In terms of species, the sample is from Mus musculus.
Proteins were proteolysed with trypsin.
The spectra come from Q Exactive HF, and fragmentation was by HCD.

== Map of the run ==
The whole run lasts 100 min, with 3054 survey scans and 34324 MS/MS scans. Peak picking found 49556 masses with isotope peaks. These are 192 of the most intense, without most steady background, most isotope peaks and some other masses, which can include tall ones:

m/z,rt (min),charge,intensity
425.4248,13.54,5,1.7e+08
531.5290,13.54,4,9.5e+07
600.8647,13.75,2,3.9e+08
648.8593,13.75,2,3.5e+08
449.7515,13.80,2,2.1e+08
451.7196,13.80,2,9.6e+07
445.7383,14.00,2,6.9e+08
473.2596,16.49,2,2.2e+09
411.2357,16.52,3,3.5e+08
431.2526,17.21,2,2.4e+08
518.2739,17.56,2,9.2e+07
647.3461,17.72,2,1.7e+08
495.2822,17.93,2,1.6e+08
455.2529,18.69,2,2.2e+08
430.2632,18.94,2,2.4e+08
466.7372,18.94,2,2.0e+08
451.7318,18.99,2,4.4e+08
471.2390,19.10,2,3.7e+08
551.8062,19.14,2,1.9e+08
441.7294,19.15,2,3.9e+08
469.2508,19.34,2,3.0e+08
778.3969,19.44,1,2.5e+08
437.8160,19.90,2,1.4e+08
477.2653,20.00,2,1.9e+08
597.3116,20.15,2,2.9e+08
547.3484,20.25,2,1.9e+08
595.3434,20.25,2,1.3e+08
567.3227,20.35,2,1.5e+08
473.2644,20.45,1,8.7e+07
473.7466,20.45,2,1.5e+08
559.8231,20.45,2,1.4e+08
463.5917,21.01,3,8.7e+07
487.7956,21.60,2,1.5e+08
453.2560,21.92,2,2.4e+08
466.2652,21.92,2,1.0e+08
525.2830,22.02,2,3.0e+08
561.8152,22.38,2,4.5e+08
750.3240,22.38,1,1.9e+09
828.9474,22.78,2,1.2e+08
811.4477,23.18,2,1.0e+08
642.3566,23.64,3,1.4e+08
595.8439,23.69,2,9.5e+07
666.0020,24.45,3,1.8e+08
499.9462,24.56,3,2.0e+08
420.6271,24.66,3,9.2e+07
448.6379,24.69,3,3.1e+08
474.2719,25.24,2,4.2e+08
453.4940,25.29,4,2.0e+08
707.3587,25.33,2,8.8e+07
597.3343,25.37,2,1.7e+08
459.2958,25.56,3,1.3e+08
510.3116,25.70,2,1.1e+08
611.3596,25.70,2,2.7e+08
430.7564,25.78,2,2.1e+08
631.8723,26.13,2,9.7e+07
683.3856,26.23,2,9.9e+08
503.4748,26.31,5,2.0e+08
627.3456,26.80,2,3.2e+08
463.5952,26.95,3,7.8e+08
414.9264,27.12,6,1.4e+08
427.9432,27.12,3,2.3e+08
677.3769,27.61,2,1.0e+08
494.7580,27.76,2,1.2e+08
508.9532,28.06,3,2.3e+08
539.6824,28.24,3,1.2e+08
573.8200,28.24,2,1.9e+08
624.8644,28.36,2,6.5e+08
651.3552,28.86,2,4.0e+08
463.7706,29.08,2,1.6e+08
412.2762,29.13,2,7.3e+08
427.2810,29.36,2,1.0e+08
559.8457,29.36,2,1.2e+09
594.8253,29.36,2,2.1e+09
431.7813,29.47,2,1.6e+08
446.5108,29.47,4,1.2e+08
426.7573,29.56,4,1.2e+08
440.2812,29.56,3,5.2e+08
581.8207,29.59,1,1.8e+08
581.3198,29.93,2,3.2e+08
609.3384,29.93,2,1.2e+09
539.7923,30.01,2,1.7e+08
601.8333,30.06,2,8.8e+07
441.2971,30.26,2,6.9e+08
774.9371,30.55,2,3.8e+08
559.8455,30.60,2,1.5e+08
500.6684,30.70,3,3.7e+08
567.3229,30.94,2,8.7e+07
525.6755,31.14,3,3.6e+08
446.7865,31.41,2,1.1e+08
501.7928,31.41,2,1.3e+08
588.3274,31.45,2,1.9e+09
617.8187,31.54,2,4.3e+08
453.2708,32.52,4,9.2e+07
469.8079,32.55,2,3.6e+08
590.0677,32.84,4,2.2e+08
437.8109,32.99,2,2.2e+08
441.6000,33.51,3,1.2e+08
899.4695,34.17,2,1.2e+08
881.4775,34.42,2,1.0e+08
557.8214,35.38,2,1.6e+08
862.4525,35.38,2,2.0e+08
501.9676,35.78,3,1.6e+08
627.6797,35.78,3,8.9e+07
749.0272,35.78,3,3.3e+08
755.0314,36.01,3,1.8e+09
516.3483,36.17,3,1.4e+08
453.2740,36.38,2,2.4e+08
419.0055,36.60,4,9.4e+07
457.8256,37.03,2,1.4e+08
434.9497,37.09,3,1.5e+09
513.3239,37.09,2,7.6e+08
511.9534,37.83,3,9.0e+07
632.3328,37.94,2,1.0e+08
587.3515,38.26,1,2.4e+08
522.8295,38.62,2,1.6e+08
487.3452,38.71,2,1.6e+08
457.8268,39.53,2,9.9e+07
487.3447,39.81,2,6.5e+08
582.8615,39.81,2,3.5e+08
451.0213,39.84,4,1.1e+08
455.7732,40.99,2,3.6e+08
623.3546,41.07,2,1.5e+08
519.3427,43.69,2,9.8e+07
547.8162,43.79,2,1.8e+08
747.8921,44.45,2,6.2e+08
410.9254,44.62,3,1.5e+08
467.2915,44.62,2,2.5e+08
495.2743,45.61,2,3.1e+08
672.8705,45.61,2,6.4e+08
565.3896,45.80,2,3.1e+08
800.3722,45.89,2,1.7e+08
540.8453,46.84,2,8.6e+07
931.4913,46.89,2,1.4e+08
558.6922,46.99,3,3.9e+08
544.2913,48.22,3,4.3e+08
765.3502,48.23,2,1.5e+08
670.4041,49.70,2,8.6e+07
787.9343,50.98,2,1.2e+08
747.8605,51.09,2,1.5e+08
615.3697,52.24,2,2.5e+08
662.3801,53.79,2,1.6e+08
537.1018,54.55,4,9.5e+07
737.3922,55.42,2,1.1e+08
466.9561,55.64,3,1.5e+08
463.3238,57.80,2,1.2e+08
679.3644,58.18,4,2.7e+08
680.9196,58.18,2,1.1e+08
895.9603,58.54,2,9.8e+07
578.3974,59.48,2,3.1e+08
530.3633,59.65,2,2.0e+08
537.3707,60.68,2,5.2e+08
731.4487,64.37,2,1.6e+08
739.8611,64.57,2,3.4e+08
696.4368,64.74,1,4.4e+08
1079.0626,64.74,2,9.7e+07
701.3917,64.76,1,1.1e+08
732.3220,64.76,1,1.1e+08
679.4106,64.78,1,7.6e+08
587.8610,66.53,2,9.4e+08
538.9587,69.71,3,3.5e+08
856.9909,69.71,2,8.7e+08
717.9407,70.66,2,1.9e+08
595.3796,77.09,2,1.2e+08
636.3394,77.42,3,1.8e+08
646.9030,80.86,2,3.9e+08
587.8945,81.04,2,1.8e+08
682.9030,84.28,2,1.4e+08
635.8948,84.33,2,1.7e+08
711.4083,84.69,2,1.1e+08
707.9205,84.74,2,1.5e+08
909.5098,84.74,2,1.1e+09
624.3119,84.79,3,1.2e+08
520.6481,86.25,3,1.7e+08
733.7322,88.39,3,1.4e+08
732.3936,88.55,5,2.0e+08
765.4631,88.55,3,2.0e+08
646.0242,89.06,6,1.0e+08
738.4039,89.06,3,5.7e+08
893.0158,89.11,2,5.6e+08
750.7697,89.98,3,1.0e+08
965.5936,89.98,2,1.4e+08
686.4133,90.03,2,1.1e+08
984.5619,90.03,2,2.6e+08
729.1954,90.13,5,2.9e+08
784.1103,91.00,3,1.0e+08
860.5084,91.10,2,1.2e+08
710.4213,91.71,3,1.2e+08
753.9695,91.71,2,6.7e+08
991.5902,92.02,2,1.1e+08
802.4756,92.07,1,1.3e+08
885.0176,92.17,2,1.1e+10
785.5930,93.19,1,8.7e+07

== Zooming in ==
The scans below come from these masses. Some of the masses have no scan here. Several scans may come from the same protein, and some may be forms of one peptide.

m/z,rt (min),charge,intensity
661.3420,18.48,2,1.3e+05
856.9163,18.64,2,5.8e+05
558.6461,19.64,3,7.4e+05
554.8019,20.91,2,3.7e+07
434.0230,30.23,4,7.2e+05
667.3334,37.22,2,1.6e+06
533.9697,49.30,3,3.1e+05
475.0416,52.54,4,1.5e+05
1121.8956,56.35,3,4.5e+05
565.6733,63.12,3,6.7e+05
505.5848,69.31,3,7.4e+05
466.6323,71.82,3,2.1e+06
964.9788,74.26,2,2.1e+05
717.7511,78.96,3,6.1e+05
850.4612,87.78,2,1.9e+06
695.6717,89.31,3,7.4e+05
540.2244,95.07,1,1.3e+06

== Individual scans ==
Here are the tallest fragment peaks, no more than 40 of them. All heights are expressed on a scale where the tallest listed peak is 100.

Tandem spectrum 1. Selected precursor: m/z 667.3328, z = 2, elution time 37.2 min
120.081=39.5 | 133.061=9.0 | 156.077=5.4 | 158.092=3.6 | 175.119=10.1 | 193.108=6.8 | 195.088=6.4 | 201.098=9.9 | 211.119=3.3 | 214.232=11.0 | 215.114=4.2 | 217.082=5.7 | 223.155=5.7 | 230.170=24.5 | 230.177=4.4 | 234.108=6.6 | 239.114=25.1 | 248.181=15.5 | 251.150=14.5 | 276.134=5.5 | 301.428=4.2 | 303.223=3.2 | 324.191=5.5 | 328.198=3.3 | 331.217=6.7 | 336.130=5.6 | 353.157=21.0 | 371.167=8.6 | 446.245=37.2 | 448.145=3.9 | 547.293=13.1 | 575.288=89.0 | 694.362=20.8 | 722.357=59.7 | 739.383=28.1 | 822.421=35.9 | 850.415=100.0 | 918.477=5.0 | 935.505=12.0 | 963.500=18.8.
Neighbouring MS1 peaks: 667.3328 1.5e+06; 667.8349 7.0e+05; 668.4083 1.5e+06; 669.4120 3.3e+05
Fragment ions: y1+ 133.061 | y2+ 234.108 | y3+ 371.167 | b1+ 331.217 | b2+ 446.245 | b3+ 575.288 | b4+ 722.357 | b5+ 850.415 | b6+ 963.500 | y2-NH3+ 217.082 | y3-H2O+ 353.157 | a1+ 303.223 | a3+ 547.293 | a4+ 694.362 | a5+ 822.421 | a6+ 935.505 | int(HT-CO) 211.119 | int(LH-CO) 223.155 | int(HT) 239.114 | int(LH) 251.150 | int(FQ) 276.134 | immonium F 120.081 | tag ion 230.170
Interpretation: [TMT6plex]-TDEFQLHTN
Estimated probability: 0.99
Not ruled out: nothing close
Source protein: Non-selective voltage-gated ion channel VDAC1 (Vdac1, Q60932)

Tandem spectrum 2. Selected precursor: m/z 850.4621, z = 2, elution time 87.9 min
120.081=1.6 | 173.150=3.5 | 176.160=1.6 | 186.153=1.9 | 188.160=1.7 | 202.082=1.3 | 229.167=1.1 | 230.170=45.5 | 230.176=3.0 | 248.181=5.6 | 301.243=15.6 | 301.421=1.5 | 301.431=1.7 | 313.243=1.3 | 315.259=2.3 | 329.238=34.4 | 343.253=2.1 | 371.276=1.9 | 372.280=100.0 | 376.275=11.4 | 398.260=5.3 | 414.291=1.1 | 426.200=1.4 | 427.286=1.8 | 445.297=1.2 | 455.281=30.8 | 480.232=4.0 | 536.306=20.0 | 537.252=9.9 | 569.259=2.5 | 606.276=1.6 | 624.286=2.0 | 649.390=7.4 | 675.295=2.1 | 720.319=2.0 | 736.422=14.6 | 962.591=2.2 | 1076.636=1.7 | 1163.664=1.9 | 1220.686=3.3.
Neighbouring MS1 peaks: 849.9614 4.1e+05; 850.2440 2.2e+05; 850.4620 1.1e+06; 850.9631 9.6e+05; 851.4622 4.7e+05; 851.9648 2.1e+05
Fragment ions: y1+ 376.275 | y2+ 536.306 | y3+ 649.390 | y4+ 736.422 | y6+ 962.591 | y7+ 1076.636 | y8+ 1163.664 | y9+ 1220.686 | b1+ 329.238 | b2+ 480.232 | b3+ 537.252 | b4+ 624.286 | b4-H2O+ 606.276 | b5-H2O+ 720.319 | a1+ 301.243 | tag ion 230.170
Interpretation: [TMT6plex]-VC[Trioxidation]GSNLLSIC[Carbamidomethyl]K[TMT6plex]
Estimated probability: 0.90
Not ruled out: nothing close
Source protein: Myelin proteolipid protein (Plp1, P60202)

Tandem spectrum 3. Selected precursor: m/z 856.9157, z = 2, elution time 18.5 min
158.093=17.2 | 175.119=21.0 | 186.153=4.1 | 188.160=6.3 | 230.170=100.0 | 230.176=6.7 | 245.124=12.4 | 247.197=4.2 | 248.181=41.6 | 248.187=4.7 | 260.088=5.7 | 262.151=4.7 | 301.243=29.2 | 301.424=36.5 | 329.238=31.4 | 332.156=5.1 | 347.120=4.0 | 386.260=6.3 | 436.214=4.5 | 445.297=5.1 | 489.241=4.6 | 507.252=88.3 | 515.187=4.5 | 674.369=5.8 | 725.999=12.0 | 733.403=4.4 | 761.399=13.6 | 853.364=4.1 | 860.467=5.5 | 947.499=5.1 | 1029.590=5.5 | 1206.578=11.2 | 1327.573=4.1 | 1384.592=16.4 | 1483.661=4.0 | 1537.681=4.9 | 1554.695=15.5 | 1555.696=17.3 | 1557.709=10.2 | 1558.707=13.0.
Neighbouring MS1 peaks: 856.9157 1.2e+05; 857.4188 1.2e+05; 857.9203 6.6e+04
Fragment ions: y1+ 175.119 | y2+ 262.151 | y4+ 436.214 | y5+ 507.252 | y9+ 853.364 | y15+ 1327.573 | y16+ 1384.592 | b1+ 329.238 | b2+ 386.260 | b6+ 674.369 | b7+ 761.399 | b8+ 860.467 | b9+ 947.499 | b12+ 1206.578 | y1-NH3+ 158.093 | y2-NH3+ 245.124 | y3-NH3+ 332.156 | y5-H2O+ 489.241 | a1+ 301.243 | a3+ 445.297 | a7+ 733.403 | int(SGD) 260.088 | int(SSGD) 347.120 | tag ion 230.170
Interpretation: [TMT6plex]-VGSGGSSVSSGDASSSR
Estimated probability: 0.99
Not ruled out: nothing close
Source protein: E3 ubiquitin-protein ligase TRIM41 (Trim41, Q5NCC3)

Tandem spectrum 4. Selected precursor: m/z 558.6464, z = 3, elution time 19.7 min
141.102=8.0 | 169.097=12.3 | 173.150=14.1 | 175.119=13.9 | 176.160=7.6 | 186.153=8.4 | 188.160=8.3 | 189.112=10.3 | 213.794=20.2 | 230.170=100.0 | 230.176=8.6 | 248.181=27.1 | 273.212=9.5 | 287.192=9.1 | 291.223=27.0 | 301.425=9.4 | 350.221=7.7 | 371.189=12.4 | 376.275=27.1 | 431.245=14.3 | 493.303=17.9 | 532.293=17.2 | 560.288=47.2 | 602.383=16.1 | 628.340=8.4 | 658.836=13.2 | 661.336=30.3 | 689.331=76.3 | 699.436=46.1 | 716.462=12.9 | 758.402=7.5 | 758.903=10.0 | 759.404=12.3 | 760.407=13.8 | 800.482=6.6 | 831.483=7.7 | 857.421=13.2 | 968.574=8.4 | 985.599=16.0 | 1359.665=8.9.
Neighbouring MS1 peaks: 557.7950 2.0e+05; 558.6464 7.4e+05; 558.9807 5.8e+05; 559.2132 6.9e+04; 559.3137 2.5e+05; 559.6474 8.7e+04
Fragment ions: y1+ 376.275 | y4+ 716.462 | y7+ 985.599 | y7++ 493.303 | b1+ 287.192 | b3+ 431.245 | b4+ 560.288 | b5+ 689.331 | b7+ 857.421 | y3-NH3+ 602.383 | y4-NH3+ 699.436 | y4-NH3++ 350.221 | y5-NH3+ 800.482 | y7-NH3+ 968.574 | a4+ 532.293 | a5+ 661.336 | int(PA-CO) 141.102 | int(PA) 169.097 | tag ion 230.170
Interpretation: [TMT6plex]-GSGEEPATPSRK[TMT6plex]
Estimated probability: 0.99
Not ruled out: nothing close
Source protein: Ran GTPase-activating protein 1 (Rangap1, P46061)

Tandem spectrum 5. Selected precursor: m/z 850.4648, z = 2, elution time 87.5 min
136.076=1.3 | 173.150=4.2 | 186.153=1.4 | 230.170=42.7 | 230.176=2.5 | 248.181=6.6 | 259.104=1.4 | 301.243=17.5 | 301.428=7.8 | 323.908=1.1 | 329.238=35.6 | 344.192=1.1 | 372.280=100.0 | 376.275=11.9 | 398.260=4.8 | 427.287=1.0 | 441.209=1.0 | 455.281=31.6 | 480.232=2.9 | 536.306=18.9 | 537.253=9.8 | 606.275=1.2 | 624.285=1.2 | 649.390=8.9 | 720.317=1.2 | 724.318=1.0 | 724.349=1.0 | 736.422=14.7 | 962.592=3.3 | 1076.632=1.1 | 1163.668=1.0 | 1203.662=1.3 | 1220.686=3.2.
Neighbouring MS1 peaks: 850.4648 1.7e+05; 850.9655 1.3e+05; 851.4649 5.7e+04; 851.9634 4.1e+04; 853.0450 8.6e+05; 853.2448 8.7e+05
The same precursor as scan 2 and at about the same time. Recurring here: that scan's y1+, y2+, y3+, y4+, y6+, y7+, y8+ and y9+.
Fragment ions: y1+ 376.275 | y2+ 536.306 | y3+ 649.390 | y4+ 736.422 | y6+ 962.592 | y7+ 1076.632 | y8+ 1163.668 | y9+ 1220.686 | b1+ 329.238 | b2+ 480.232 | b3+ 537.253 | b4+ 624.285 | y9-NH3+ 1203.662 | b4-H2O+ 606.275 | b5-H2O+ 720.317 | a1+ 301.243 | int(GSN) 259.104 | tag ion 230.170
Interpretation: [TMT6plex]-VC[Trioxidation]GSNLLSIC[Carbamidomethyl]K[TMT6plex]
Estimated probability: 0.90
Not ruled out: nothing close
Source protein: Myelin proteolipid protein (Plp1, P60202)

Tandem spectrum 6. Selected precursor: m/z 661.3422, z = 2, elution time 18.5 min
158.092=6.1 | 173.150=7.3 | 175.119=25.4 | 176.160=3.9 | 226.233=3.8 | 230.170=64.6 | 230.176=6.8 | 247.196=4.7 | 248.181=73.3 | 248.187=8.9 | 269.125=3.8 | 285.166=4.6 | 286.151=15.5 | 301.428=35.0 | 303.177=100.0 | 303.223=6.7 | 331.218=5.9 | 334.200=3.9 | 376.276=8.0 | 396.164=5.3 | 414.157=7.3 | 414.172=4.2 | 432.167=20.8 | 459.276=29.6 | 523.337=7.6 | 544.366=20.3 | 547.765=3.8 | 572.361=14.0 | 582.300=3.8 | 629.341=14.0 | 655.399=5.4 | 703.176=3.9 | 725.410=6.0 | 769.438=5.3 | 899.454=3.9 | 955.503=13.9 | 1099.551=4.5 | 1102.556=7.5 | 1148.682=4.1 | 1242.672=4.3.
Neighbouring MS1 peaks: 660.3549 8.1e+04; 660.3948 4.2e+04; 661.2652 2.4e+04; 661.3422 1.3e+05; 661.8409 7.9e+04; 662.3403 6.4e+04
Fragment ions: y1+ 175.119 | y2+ 303.177 | b1+ 331.218 | b2+ 459.276 | b3+ 572.361 | y1-NH3+ 158.092 | y2-H2O+ 285.166 | y2-NH3+ 286.151 | b4-CH4SO+ 655.399 | b5-CH4SO+ 769.438 | b7-CH4SO+ 955.503 | a1+ 303.223 | a3+ 544.366 | prec-CH4SO++ 629.341 | tag ion 230.170
Interpretation: [TMT6plex]-TQIM[Oxidation]NADQR
Estimated probability: 0.70
Not ruled out: none of these - 0.30
Source protein: Unconventional myosin-Vb (Myo5b, P21271), if the peptide is right

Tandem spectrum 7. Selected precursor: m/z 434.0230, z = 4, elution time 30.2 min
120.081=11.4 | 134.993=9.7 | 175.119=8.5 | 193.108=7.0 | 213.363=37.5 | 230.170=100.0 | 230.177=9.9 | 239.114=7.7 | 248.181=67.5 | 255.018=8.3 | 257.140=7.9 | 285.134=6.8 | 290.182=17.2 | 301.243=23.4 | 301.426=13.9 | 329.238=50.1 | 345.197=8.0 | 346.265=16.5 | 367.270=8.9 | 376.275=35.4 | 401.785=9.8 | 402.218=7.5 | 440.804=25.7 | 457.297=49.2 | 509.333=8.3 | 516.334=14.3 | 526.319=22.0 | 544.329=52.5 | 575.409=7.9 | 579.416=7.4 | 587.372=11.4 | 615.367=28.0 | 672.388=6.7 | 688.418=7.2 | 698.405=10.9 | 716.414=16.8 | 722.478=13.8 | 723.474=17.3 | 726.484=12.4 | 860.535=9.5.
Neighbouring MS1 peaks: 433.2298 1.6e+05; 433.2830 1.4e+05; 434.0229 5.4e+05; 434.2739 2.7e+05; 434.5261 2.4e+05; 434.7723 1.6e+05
Fragment ions: y1+ 376.275 | y2++ 367.270 | y3++ 440.804 | y4++ 509.333 | b1+ 329.238 | b2+ 457.297 | b3+ 544.329 | b4+ 615.367 | b5+ 716.414 | b3-H2O+ 526.319 | b5-H2O+ 698.405 | a1+ 301.243 | a3+ 516.334 | a4+ 587.372 | a5+ 688.418 | int(TH) 239.114 | int(HF-CO) 257.140 | int(HF) 285.134 | immonium F 120.081 | tag ion 230.170
Interpretation: [TMT6plex]-VQSATHFK[TMT6plex]K[TMT6plex]
Estimated probability: 0.99
Not ruled out: nothing close
Source protein: Vacuolar protein sorting-associated protein 4A (Vps4a, Q8VEJ9) (or a close relative)

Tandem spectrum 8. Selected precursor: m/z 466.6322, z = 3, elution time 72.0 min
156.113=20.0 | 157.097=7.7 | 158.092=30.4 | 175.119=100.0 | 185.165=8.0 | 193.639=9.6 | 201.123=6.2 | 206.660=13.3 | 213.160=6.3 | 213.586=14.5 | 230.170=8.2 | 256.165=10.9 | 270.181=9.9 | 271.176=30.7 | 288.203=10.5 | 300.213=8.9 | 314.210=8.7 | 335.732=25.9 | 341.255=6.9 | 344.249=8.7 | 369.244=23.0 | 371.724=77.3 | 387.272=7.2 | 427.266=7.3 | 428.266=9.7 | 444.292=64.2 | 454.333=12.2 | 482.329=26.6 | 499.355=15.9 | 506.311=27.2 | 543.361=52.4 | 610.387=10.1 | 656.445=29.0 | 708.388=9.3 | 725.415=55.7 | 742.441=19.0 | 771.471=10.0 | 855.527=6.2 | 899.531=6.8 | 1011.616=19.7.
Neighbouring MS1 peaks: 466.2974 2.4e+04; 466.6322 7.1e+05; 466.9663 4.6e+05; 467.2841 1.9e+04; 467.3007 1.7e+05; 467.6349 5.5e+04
Fragment ions: y1+ 175.119 | y2+ 288.203 | y3+ 387.272 | y4+ 444.292 | y5+ 543.361 | y6+ 656.445 | y7+ 771.471 | y8+ 899.531 | b1++ 193.639 | b2+ 499.355 | b3++ 314.210 | b4+ 742.441 | b4++ 371.724 | b5+ 855.527 | b5++ 428.266 | b7+ 1011.616 | b7++ 506.311 | y1-NH3+ 158.092 | y2-NH3+ 271.176 | y4-NH3+ 427.266 | b2-NH3+ 482.329 | b3-NH3+ 610.387 | b4-NH3+ 725.415 | int(VG) 157.097 | int(IV-CO) 185.165 | int(IV) 213.160 | int(VGV) 256.165 | int(IVG) 270.181 | tag ion 230.170
Interpretation: [TMT6plex]-RIQDIVGVLR
Estimated probability: 0.99
Not ruled out: nothing close
Source protein: 28S rRNA (cytosine-C(5))-methyltransferase (Nop2, Q922K7)

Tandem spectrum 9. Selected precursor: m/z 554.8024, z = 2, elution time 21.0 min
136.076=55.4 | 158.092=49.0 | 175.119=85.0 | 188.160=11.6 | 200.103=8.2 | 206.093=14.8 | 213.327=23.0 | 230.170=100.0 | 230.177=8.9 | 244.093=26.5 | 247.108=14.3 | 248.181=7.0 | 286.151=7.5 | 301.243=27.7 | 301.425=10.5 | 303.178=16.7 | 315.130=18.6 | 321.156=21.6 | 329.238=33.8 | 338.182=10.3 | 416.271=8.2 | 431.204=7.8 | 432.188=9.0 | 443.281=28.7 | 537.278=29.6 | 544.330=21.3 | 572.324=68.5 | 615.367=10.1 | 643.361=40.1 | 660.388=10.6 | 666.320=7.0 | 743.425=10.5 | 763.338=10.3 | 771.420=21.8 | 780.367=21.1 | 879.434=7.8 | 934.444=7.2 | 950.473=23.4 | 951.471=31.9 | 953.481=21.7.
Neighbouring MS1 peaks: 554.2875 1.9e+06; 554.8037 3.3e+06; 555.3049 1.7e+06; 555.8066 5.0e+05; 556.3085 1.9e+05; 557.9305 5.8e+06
Fragment ions: y1+ 175.119 | y2+ 338.182 | y4+ 537.278 | y5+ 666.320 | y6+ 780.367 | b1+ 329.238 | b2+ 443.281 | b3+ 572.324 | b4+ 643.361 | b5+ 771.420 | y1-NH3+ 158.092 | y2-NH3+ 321.156 | y6-NH3+ 763.338 | a1+ 301.243 | a3+ 544.330 | a4+ 615.367 | a5+ 743.425 | int(AQ) 200.103 | int(NE) 244.093 | int(NEA) 315.130 | immonium Y 136.076 | tag ion 230.170
Interpretation: [TMT6plex]-VNEAQYR
Estimated probability: 0.99
Not ruled out: nothing close
Source protein: cGMP-dependent 3',5'-cyclic phosphodiesterase (Pde2a, Q922S4)

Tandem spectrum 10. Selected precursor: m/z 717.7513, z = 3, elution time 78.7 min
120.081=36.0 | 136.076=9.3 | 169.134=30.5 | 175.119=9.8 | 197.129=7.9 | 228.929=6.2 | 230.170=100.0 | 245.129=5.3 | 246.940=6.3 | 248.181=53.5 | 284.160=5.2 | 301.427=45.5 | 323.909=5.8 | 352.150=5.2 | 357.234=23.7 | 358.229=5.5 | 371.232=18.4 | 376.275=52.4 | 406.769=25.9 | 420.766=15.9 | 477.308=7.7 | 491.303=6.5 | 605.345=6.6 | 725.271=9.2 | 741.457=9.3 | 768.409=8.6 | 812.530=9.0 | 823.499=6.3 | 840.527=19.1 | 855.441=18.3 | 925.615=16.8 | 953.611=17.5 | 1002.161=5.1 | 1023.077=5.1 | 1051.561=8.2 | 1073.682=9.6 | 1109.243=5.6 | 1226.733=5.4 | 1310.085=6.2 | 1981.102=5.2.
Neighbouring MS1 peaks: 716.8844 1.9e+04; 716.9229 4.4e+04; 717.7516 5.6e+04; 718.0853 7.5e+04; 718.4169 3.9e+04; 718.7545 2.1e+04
Fragment ions: y1+ 376.275 | y2+ 491.303 | y3+ 605.345 | y4+ 768.409 | y5+ 855.441 | y7+ 1051.561 | b4+ 741.457 | b4++ 371.232 | b5+ 840.527 | b5++ 420.766 | b6+ 953.611 | b6++ 477.308 | b5-NH3+ 823.499 | a5+ 812.530 | a6+ 925.615 | int(PVS) 284.160 | immonium F 120.081 | immonium Y 136.076 | tag ion 230.170
Interpretation: [TMT6plex]-RLNQVIFPVSYNDK[TMT6plex]
Estimated probability: 0.99
Not ruled out: nothing close
Source protein: N-alpha-acetyltransferase 50 (Naa50, Q6PGB6)

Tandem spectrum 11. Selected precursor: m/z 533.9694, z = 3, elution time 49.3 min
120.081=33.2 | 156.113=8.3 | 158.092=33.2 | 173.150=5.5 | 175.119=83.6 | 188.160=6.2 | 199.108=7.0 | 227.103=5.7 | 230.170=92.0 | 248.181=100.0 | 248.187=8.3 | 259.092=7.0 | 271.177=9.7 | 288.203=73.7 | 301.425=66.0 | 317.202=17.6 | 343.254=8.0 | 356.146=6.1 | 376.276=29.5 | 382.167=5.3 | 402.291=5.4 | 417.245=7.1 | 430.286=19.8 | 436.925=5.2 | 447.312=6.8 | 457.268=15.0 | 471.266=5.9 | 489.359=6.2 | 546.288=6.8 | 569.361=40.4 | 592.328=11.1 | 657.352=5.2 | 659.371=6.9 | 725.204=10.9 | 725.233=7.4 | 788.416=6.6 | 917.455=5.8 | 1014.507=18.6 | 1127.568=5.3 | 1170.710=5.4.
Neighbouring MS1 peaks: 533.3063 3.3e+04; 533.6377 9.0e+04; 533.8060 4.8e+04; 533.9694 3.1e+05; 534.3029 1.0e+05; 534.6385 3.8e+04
Fragment ions: y1+ 175.119 | y2+ 288.203 | y3+ 417.245 | y4+ 546.288 | y5+ 659.371 | y6+ 788.416 | y7+ 917.455 | y8+ 1014.507 | b1+ 317.202 | b2+ 430.286 | b6++ 471.266 | b8++ 592.328 | y1-NH3+ 158.092 | y2-NH3+ 271.177 | b3-NH3+ 569.361 | a2+ 402.291 | int(PE-CO) 199.108 | int(PE) 227.103 | int(EE) 259.092 | int(PEE) 356.146 | tag ion 230.170
Interpretation: [TMT6plex]-SLRPEEIEELR
Estimated probability: 0.99
Not ruled out: nothing close
Source protein: Calcium binding protein 1 (Cabp1, D3Z1M4)

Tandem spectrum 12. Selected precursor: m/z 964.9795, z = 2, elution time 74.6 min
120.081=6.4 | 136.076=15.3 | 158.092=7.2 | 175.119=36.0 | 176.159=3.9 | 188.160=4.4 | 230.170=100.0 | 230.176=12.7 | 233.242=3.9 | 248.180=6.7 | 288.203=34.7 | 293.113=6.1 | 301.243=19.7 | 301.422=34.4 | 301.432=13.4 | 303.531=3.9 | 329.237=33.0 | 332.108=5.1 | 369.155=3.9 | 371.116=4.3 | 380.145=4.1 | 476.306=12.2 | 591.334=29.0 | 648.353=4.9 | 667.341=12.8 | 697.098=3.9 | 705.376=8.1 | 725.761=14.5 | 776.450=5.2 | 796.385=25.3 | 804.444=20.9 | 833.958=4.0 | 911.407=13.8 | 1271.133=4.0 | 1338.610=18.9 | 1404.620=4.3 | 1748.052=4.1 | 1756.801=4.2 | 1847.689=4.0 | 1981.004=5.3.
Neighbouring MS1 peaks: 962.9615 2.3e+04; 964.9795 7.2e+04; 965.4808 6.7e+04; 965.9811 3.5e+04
Fragment ions: y1+ 175.119 | y2+ 288.203 | y5+ 667.341 | y6+ 796.385 | y7+ 911.407 | y12+ 1338.610 | b1+ 329.237 | b2+ 476.306 | b3+ 591.334 | b4+ 648.353 | b5+ 705.376 | b6+ 804.444 | y1-NH3+ 158.092 | a1+ 301.243 | a6+ 776.450 | int(YE) 293.113 | int(DES) 332.108 | int(ESY) 380.145 | immonium F 120.081 | immonium Y 136.076 | tag ion 230.170
Interpretation: [TMT6plex]-VFDGGVVDDESYEIR
Estimated probability: 0.99
Not ruled out: nothing close
Source protein: cGMP-dependent 3',5'-cyclic phosphodiesterase (Pde2a, Q922S4)

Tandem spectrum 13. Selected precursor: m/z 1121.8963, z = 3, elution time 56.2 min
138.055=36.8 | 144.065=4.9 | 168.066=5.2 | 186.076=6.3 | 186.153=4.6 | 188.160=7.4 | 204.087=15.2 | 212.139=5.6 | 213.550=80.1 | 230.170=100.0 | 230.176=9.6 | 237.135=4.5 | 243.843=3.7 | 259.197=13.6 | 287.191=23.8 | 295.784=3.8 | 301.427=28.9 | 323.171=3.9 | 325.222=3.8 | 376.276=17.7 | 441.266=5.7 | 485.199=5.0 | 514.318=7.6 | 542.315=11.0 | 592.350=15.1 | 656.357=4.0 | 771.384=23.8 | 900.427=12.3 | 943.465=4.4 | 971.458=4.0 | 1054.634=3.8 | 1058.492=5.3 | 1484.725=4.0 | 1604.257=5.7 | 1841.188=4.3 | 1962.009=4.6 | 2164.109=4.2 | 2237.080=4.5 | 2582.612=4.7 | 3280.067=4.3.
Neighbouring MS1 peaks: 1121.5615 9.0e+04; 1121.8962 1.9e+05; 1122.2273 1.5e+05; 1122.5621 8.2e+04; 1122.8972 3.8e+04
Fragment ions: y1+ 376.276 | y3+ 592.350 | y14+ 1962.009 | b1+ 287.191 | b3+ 441.266 | b4+ 542.315 | b6+ 656.357 | b7+ 771.384 | b8+ 900.427 | b9+ 971.458 | b10+ 1058.492 | a1+ 259.197 | a4+ 514.318 | a9+ 943.465 | int(PPQ) 323.171 | int(PGTGGD) 485.199 | tag ion 230.170
Interpretation: [TMT6plex]-GPGTGGDEASAAGGSPPQPPRLEYYESEK[TMT6plex] as its M+1 isotope
Estimated probability: 0.90
Not ruled out: nothing close
Source protein: Insulin receptor substrate 2 (Irs2, P81122)

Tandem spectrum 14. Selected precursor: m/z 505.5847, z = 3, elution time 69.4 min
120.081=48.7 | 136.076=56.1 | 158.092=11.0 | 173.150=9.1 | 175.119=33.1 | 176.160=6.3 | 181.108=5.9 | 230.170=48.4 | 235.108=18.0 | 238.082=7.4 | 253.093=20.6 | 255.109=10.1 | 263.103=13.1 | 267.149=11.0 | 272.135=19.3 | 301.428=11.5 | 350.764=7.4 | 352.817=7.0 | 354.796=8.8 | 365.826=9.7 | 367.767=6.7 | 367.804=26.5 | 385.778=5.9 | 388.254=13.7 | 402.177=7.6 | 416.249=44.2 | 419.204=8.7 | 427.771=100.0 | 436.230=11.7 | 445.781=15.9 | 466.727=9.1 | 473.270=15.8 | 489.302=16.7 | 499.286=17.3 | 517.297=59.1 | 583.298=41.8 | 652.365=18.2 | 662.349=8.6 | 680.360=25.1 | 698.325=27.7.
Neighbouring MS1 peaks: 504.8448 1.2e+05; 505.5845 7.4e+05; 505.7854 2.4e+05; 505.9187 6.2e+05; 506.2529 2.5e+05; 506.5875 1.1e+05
Fragment ions: y1+ 175.119 | y3+ 436.230 | y4+ 583.298 | y5+ 698.325 | b1+ 416.249 | b2+ 517.297 | b3+ 680.360 | b5++ 466.727 | y1-NH3+ 158.092 | y2-NH3+ 272.135 | y3-NH3+ 419.204 | b2-H2O+ 499.286 | b3-H2O+ 662.349 | a1+ 388.254 | a2+ 489.302 | a3+ 652.365 | int(DF-CO) 235.108 | int(HD) 253.093 | int(DF) 263.103 | int(TYH) 402.177 | immonium F 120.081 | immonium Y 136.076 | tag ion 230.170
Interpretation: [TMT6plex]-WTYHDFFNR
Estimated probability: 0.99
Not ruled out: nothing close
Source protein: Unconventional myosin-Vb (Myo5b, P21271)

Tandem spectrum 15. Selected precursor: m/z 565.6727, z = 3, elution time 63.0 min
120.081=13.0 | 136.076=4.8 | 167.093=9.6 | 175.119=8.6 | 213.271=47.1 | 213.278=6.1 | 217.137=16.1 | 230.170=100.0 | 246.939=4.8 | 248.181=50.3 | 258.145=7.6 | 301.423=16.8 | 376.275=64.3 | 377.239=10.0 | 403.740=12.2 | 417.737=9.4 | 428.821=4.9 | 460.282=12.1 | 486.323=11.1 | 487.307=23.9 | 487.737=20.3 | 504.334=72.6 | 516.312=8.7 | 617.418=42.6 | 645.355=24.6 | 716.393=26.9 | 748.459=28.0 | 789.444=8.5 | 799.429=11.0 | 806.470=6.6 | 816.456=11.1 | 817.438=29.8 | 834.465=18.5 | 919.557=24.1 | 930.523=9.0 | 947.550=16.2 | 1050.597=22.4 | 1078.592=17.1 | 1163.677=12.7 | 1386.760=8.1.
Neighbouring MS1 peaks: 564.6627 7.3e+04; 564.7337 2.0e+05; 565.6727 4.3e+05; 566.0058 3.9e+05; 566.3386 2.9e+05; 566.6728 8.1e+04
Fragment ions: y1+ 376.275 | y2+ 504.334 | y3+ 617.418 | y4+ 748.459 | b1+ 377.239 | b5+ 834.465 | b5++ 417.737 | b6+ 947.550 | b7+ 1078.592 | y2-H2O+ 486.323 | y2-NH3+ 487.307 | b2-NH3+ 516.312 | b3-NH3+ 645.355 | b4-NH3+ 716.393 | b5-H2O+ 816.456 | b5-NH3+ 817.438 | b6-NH3+ 930.523 | a5+ 806.470 | a6+ 919.557 | a7+ 1050.597 | immonium F 120.081 | tag ion 230.170
Interpretation: [TMT6plex]-FREATIMIQK[TMT6plex]
Estimated probability: 0.99
Not ruled out: nothing close
Source protein: Unconventional myosin-Vb (Myo5b, P21271)

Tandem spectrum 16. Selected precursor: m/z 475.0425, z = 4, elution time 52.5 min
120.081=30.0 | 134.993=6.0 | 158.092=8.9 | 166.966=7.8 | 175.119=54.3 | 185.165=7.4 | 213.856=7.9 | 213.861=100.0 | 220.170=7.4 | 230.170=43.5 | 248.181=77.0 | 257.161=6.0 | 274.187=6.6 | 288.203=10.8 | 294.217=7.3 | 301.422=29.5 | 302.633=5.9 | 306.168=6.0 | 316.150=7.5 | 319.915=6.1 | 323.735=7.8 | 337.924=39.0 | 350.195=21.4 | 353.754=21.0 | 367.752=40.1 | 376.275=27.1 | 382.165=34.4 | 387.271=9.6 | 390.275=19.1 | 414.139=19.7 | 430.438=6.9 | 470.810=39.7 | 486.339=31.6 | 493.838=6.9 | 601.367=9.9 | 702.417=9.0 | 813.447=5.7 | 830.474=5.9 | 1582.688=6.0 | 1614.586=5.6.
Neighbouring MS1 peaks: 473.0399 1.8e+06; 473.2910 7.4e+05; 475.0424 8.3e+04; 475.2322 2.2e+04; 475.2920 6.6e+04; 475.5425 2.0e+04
Fragment ions: y1+ 175.119 | y2+ 274.187 | y3+ 387.271 | y4+ 486.339 | y5+ 601.367 | y6+ 702.417 | y7+ 830.474 | b1++ 294.217 | b2++ 367.752 | y1-NH3+ 158.092 | y2-NH3+ 257.161 | y7-NH3+ 813.447 | int(TDV) 316.150 | immonium F 120.081 | tag ion 230.170
Interpretation: [TMT6plex]-K[TMT6plex]FPHVQTDVLVR
Estimated probability: 0.99
Not ruled out: nothing close
Source protein: AP-4 complex subunit beta-1 (Ap4b1, Q9WV76)

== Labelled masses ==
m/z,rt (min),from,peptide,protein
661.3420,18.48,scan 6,[TMT6plex]-TQIM[Oxidation]NADQR (uncertain),"Myo5b, if the peptide is right"
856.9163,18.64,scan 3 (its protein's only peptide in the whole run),[TMT6plex]-VGSGGSSVSSGDASSSR,Trim41 (rests on one peptide)
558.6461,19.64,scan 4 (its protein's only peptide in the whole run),[TMT6plex]-GSGEEPATPSRK[TMT6plex],Rangap1 (rests on one peptide)
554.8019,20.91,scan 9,[TMT6plex]-VNEAQYR,Pde2a
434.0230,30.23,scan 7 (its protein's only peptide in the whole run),[TMT6plex]-VQSATHFK[TMT6plex]K[TMT6plex],Vps4a (or a close relative) (rests on one peptide)
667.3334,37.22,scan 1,[TMT6plex]-TDEFQLHTN,Vdac1
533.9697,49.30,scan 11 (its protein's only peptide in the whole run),[TMT6plex]-SLRPEEIEELR,Cabp1 (rests on one peptide)
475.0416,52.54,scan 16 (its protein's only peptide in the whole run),[TMT6plex]-K[TMT6plex]FPHVQTDVLVR,Ap4b1 (rests on one peptide)
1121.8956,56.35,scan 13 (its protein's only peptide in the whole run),[TMT6plex]-GPGTGGDEASAAGGSPPQPPRLEYYESEK[TMT6plex] as its M+1 isotope,Irs2 (rests on one peptide)
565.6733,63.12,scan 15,[TMT6plex]-FREATIMIQK[TMT6plex],Myo5b
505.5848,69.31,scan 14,[TMT6plex]-WTYHDFFNR,Myo5b
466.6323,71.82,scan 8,[TMT6plex]-RIQDIVGVLR,Nop2
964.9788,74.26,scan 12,[TMT6plex]-VFDGGVVDDESYEIR,Pde2a
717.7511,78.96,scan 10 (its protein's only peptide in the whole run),[TMT6plex]-RLNQVIFPVSYNDK[TMT6plex],Naa50 (rests on one peptide)
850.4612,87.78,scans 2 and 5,[TMT6plex]-VC[Trioxidation]GSNLLSIC[Carbamidomethyl]K[TMT6plex],Plp1
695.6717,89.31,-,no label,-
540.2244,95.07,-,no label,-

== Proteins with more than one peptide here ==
- Scans 9 and 12: 2 peptides of cGMP-dependent 3',5'-cyclic phosphodiesterase (Pde2a, Q922S4). These scans cover residues 443-457 and 556-562 of its 939 residues.
- Scans 14 and 15: 2 peptides of Unconventional myosin-Vb (Myo5b, P21271). These scans cover residues 699-707 and 765-774 of its 1818 residues. Scan 6 may belong here too.